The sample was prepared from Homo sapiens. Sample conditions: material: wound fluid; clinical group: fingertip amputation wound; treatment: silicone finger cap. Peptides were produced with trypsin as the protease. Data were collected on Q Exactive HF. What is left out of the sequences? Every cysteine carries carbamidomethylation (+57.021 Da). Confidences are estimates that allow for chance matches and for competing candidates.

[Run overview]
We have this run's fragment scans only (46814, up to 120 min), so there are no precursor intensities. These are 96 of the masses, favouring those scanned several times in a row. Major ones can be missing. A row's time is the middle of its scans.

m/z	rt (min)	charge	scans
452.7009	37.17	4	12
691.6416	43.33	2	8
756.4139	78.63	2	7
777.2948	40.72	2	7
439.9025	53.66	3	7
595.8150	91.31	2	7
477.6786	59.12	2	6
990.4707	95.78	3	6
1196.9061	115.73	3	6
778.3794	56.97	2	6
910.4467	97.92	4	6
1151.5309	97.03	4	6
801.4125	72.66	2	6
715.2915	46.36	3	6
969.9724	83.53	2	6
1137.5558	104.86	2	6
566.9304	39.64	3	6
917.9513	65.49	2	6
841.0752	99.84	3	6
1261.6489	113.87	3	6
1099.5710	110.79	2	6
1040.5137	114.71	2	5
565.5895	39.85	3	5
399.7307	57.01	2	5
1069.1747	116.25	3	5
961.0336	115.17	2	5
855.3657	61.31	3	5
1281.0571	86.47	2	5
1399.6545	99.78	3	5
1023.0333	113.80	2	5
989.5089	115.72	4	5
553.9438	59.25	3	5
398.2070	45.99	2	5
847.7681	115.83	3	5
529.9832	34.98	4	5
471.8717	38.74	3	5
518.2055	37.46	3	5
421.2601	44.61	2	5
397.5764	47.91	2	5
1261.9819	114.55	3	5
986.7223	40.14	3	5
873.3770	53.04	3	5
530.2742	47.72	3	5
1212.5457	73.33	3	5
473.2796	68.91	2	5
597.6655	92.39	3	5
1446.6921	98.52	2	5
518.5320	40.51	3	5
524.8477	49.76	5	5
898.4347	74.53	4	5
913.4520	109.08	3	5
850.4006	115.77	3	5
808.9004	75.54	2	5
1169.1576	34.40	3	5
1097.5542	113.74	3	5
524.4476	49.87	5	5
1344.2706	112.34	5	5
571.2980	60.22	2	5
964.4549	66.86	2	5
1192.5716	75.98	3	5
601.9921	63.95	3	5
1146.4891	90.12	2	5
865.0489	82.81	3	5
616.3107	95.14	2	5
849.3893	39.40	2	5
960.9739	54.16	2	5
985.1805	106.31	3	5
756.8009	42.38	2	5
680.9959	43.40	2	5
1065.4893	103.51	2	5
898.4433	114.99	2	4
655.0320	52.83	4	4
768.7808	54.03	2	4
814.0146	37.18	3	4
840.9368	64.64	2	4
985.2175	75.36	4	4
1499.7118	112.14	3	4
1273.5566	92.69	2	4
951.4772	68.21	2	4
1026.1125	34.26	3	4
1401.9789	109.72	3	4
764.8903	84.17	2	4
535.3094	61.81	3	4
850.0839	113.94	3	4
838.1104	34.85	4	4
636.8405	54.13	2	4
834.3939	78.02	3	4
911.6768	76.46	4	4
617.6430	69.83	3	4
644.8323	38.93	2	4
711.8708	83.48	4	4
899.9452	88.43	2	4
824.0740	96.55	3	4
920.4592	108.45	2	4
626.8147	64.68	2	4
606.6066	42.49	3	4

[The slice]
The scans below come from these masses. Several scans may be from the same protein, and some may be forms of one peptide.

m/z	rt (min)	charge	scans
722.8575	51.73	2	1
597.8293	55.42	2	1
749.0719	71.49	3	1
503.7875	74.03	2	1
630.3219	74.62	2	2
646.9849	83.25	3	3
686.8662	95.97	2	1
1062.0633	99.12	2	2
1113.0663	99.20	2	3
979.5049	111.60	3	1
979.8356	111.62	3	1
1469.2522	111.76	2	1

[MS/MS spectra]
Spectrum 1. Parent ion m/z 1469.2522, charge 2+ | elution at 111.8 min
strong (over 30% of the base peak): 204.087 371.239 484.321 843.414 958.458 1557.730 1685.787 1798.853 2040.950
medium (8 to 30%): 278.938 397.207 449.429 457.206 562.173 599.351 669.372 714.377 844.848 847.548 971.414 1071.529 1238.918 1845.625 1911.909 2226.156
Assigned peaks:
y3 371.24
y15 1798.85
y4 484.32
y13 1557.73
y14 1685.79
y7 843.41
y8 958.46
y6 714.38
y9 1071.53
y5 599.35
Match: GQAGLQRALEILQEEDLIDEDDIPVR selected as M+2
Confidence: 50%
Alternatives: GQ[Deamidated]AGLQRALEILQEEDLIDEDDIPVR selected as M+1, 20%; GQAGLQ[Deamidated]RALEILQEEDLIDEDDIPVR selected as M+1, 15%

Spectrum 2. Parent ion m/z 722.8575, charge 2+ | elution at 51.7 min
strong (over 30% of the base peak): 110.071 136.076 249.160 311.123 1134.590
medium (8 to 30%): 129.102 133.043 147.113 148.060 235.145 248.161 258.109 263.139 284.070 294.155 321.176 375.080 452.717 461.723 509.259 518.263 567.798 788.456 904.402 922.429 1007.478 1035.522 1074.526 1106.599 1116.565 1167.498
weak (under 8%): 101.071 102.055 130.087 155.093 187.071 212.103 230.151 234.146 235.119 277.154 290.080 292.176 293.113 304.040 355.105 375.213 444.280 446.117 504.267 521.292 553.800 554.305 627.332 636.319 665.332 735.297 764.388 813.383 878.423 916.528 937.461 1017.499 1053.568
Assigned peaks:
Y immonium 136.08
y2 311.12
b10 1134.59
H immonium 110.07
b9²⁺ 518.26
b9 1035.52
a10 1106.60
y1 148.06
b8 922.43
b8²⁺ 461.72
b3 258.11
y8 1074.53
b10²⁺ 567.80
b9-H2O²⁺ 509.26
VY-CO internal 235.15
VY internal 263.14
b8-H2O²⁺ 452.72
y7 937.46
a1 102.06
y2-H2O 293.11
b2 187.07
Match: EGAIHREELVYE
Confidence: 99%

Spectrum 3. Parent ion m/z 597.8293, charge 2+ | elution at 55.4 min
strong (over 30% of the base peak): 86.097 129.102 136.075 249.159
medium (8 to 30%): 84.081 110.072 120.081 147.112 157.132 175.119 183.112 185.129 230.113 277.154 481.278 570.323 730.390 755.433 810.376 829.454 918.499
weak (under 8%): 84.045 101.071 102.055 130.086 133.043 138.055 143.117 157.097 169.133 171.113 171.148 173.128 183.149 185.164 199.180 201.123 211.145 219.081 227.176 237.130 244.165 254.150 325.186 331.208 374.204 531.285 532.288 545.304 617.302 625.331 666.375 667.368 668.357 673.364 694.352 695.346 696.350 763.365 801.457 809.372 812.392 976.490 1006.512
Assigned peaks:
a2 249.16
Y immonium 136.08
L/I immonium 86.10
GV-CO internal 129.10
y9 918.50
K-NH3 immonium 84.08
b2 277.15
y6 570.32
y8 755.43
PVQGV internal 481.28
Q-NH3 immonium 84.05
PVQ internal 325.19
Q immonium 101.07
y2-H2O 171.11
GV internal 157.10
b5 625.33
y4 374.20
Match: YIYGKPVQGVA
Confidence: 30%

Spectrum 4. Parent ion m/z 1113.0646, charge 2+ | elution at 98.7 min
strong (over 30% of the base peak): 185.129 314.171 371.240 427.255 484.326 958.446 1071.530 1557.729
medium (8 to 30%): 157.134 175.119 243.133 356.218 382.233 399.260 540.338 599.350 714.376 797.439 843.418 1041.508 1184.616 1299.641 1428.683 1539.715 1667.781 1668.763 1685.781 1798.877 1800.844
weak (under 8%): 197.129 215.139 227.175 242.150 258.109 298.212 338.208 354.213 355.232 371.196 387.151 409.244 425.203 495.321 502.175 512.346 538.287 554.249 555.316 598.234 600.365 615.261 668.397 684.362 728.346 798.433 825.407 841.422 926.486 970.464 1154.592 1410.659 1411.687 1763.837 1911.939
Assigned peaks:
y3 371.24
b3 314.17
y8 958.45
b4 427.26
b2 185.13
y4 484.33
y13 1557.73
y9 1071.53
y11 1299.64
y12 1428.68
y14-NH3 1668.76
a2 157.13
y7 843.42
y14 1685.78
y15 1798.88
y10 1184.62
b5 540.34
y5 599.35
y1 175.12
a4 399.26
y6 714.38
LE internal 243.13
b9 1041.51
LEI internal 356.22
y14-H2O 1667.78
b7 797.44
y13-H2O 1539.72
LQ internal 242.15
b6 668.40
a5 512.35
b10 1154.59
LE-CO internal 215.14
PV internal 197.13
QE internal 258.11
LEI-H2O internal 338.21
y3-NH3 354.21
b4-H2O 409.24
y7-H2O 825.41
b8 926.49
QEE internal 387.15
ILQ internal 355.23
y16 1911.94
QEED internal 502.18
IL internal 227.18
Match: ALEILQEEDLIDEDDIPVR
Confidence: 99%

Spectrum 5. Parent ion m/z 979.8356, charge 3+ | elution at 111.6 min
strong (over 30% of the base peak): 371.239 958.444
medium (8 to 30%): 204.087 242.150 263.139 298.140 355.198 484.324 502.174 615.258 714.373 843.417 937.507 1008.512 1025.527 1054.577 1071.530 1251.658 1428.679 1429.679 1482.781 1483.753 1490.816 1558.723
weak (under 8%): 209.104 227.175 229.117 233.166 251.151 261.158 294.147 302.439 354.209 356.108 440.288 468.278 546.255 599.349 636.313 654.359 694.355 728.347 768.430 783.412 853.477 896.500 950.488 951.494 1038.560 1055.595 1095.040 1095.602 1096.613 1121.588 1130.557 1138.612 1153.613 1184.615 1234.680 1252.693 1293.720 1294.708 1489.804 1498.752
Assigned peaks:
y3 371.24
y8 958.44
y9 1071.53
y7 843.42
y4 484.32
LQ internal 242.15
y12 13C 1429.68
y6 714.37
b10 1025.53
b10-NH3 1008.51
QEED internal 502.17
y12 1428.68
b12-NH3 1234.68
b11 1138.61
b11-NH3 1121.59
IL internal 227.18
y10 1184.62
y3-NH3 354.21
y5 599.35
DL internal 229.12
b8 783.41
b9 896.50
b7-H2O 694.36
Match: GQ[Deamidated]AGLQRALEILQEEDLIDEDDIPVR selected as M+1
Confidence: 50%
Alternatives: GQAGLQ[Deamidated]RALEILQEEDLIDEDDIPVR selected as M+1, 40%

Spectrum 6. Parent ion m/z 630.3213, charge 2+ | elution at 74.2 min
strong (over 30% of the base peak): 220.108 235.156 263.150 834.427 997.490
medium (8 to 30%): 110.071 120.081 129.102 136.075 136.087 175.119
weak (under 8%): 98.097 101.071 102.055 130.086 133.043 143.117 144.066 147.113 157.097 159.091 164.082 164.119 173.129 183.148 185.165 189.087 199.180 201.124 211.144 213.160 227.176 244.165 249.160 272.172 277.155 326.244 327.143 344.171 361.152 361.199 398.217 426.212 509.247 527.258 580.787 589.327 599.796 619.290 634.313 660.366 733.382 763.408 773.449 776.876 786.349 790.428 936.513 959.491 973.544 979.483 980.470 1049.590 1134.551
Assigned peaks:
y7 997.49
a2 235.16
b2 263.15
y6 834.43
H immonium 110.07
y1 175.12
Y immonium 136.08
b3 426.21
y5 733.38
y4 634.31
a1 98.10
W immonium 159.09
y7-H2O 979.48
y2-NH3 344.17
TV internal 201.12
b4 527.26
b4-H2O 509.25
y7-NH3 980.47
C(cam) immonium 133.04
TV-CO internal 173.13
y8 1134.55
TVC internal 361.15
y2 361.20
a3 398.22
Match: [Delta:H(2)C(2)]-VHYTVCIWR
Confidence: 70%

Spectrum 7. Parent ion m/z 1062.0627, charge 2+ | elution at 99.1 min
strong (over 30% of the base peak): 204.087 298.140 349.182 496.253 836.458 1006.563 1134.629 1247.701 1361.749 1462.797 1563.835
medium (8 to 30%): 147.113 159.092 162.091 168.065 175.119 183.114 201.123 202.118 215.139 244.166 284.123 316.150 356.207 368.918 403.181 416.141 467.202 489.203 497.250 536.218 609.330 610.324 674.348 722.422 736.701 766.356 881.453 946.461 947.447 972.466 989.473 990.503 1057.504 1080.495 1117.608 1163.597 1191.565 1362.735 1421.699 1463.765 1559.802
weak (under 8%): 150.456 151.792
Assigned peaks:
y10 1134.63
y9 1006.56
y13 1462.80
y14 1563.84
y4 496.25
y11 1247.70
y7 836.46
y3 349.18
y12 1361.75
b3-H2O 298.14
y5 609.33
y1 175.12
SL internal 201.12
b4 403.18
y10-NH3 1117.61
b9 989.47
y6 722.42
b3 316.15
b9-NH3 972.47
SL-H2O internal 183.11
Match: DSLSR[Deamidated]TTNIQGINLLFSSR
Confidence: 99%

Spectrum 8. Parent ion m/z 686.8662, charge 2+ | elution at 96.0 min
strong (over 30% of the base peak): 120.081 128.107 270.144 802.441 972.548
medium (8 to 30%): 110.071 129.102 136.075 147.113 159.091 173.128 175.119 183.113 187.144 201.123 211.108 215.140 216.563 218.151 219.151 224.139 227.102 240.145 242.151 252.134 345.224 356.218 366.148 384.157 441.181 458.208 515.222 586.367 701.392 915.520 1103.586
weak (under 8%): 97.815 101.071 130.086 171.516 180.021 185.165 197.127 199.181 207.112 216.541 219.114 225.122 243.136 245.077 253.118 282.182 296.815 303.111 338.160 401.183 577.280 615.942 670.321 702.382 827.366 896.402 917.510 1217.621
Assigned peaks:
y7 802.44
b2 270.14
y9 972.55
a1 128.11
y5 586.37
y10 1103.59
y1 175.12
b2-H2O 252.13
y8 915.52
b4-NH3 441.18
y6 701.39
b4 458.21
b3-NH3 384.16
y3 345.22
IT internal 215.14
IT-CO internal 187.14
a2 242.15
b2-NH3 253.12
y11 1217.62
Q immonium 101.07
NMG internal 303.11
b3 401.18
IT-H2O internal 197.13
Match: [Acetyl]-LNMGITDLQGLR
Confidence: 75%

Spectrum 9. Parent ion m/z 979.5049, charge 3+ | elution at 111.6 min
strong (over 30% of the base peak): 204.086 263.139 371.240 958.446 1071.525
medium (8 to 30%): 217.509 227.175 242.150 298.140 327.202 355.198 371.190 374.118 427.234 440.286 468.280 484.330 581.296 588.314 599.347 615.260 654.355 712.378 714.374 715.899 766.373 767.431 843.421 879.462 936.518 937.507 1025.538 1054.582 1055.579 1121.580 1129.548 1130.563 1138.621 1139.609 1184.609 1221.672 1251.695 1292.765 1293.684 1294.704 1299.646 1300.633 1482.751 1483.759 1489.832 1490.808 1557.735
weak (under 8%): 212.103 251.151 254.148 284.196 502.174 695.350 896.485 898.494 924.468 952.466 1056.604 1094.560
Relative to scan 4, this peptide measures about 711.38 Da heavier. Recurring here: that scan's y5, y6, y7, y8, y9, y10, y11 and y13. Moved by the same mass: that scan's b3 to 1025.54 (b10 here), b4 to 1138.62 (b11 here), b5 to 1251.70 (b12 here).
Assigned peaks:
y3 371.24
y8 958.45
y9 1071.53
y4 484.33
b14-H2O 1490.81
y7 843.42
y11 1299.65
LQ internal 242.15
b11 1138.62
y5 599.35
b12 1251.70
y10 1184.61
b9-NH3 879.46
LQE internal 371.19
b11-NH3 1121.58
b10 1025.54
y13 1557.74
y6 714.37
b8-NH3 766.37
IL internal 227.18
b7 712.38
b5 427.23
EED internal 374.12
b7-NH3 695.35
b9 896.49
QEED internal 502.17
b17-H2O²⁺ 924.47
Match: GQAGLQR[Deamidated]ALEILQEEDLIDEDDIPVR
Confidence: 98%

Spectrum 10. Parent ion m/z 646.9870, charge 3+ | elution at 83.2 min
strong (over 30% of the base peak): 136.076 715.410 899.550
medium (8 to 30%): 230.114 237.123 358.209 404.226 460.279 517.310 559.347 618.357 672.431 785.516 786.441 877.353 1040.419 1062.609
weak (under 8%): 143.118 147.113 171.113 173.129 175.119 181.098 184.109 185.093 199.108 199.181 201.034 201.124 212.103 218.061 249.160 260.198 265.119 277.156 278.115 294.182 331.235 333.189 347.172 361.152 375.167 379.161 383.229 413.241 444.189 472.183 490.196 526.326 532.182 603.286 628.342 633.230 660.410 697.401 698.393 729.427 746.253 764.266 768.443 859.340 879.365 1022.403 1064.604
Assigned peaks:
y7 715.41
Y immonium 136.08
y8 786.44
y6 618.36
y5 517.31
b8 877.35
b9 1040.42
y4 404.23
y7²⁺ 358.21
QT internal 230.11
y7-H2O 697.40
IY-CO internal 249.16
b8-H2O 859.34
y1 175.12
PT-CO internal 171.11
QT-H2O internal 212.10
IY internal 277.16
y3 333.19
b7 764.27
PT internal 199.11
b9-H2O 1022.40
b2 218.06
EQTM internal 490.20
LAPT internal 383.23
PT-H2O internal 181.10
QTM internal 361.15
b6 633.23
b5 532.18
y8-H2O 768.44
Match: GCGEQTMIYLAPTLAASR
Confidence: 99%

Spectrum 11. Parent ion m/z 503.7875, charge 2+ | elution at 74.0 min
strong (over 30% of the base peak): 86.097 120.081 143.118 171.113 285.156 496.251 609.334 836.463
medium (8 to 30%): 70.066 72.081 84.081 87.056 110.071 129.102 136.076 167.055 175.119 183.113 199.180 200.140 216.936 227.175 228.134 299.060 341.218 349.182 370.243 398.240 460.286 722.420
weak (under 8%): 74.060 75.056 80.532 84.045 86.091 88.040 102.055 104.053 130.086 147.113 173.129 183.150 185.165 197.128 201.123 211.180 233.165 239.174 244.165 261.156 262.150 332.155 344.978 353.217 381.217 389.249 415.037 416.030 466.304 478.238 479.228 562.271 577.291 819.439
Relative to scan 7, this peptide measures about 1116.55 Da lighter. Shared peaks include that scan's y1, y3, y4, y5, y6 and y7.
Assigned peaks:
a2 143.12
L/I immonium 86.10
y4 496.25
y5 609.33
b3 285.16
F immonium 120.08
y7 836.46
b2 171.11
IN-CO internal 200.14
y1 175.12
N immonium 87.06
y3 349.18
y6 722.42
IN internal 228.13
LL internal 227.18
a4 370.24
LL-CO internal 199.18
b4 398.24
INL internal 341.22
y2 262.15
y3-NH3 332.16
y4-NH3 479.23
y7-NH3 819.44
b4-NH3 381.22
y4-H2O 478.24
Match: GINLLFSSR
Confidence: 99%

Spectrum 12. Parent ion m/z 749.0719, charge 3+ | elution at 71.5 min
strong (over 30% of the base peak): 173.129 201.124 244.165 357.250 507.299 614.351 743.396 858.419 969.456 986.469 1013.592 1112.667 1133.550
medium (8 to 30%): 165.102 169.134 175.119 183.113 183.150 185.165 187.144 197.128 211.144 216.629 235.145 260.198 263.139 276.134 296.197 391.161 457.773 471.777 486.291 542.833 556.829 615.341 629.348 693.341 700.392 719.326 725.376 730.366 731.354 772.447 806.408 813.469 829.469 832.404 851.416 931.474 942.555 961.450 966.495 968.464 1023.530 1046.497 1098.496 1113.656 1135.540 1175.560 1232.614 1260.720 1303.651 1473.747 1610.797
Assigned peaks:
y3 357.25
y8 858.42
y10 1133.55
b10 1013.59
b2 201.12
a2 173.13
b10²⁺ 507.30
y7 743.40
b11 1112.67
y9 986.47
y9-NH3 969.46
y6 614.35
PL-CO internal 183.15
PL internal 211.14
b3-H2O 296.20
b9 942.56
b11²⁺ 556.83
b2-H2O 183.11
FQ internal 276.13
b9²⁺ 471.78
y12 1303.65
y11 1232.61
y14 1473.75
y9-H2O 968.46
y18²⁺ 966.50
y2 260.20
b7 772.45
b8 829.47
y7-H2O 725.38
y4 486.29
y15 1610.80
FQD internal 391.16
Match: VTIALHHGLAVFQDEGAEPLK
Confidence: 99%

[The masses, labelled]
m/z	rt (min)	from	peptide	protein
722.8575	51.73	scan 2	EGAIHREELVYE	C4A (or a close relative)
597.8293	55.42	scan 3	YIYGKPVQGVA (only a guess)	C4A (or a close relative), if the peptide is right
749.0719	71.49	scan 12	VTIALHHGLAVFQDEGAEPLK	C4A (or a close relative)
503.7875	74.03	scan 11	GINLLFSSR	C4A (or a close relative)
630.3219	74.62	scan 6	[Delta:H(2)C(2)]-VHYTVCIWR (uncertain)	C4A (or a close relative), if the peptide is right
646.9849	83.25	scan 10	GCGEQTMIYLAPTLAASR	C4A (or a close relative)
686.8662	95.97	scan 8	[Acetyl]-LNMGITDLQGLR (uncertain)	C4A (or a close relative), if the peptide is right
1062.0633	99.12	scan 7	DSLSR[Deamidated]TTNIQGINLLFSSR	C4A (or a close relative)
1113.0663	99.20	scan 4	ALEILQEEDLIDEDDIPVR	C4A (or a close relative)
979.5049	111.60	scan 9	GQAGLQR[Deamidated]ALEILQEEDLIDEDDIPVR	C4A (or a close relative)
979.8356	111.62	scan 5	GQ[Deamidated]AGLQRALEILQEEDLIDEDDIPVR selected as M+1 (uncertain)	C4A (or a close relative)
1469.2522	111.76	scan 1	GQAGLQRALEILQEEDLIDEDDIPVR selected as M+2 (uncertain)	C4A (or a close relative)

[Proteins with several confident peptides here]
- Scans 1, 2, 4, 5, 7, 9, 10, 11 and 12: 7 peptides of Complement C4-A (C4A, P0C0L4). These scans cover residues 119-137, 750-775, 936-947, 1009-1026 and 1145-1165 of its 1744 residues. Each could also come from a close relative. Scans 3, 6 and 8 may belong here too.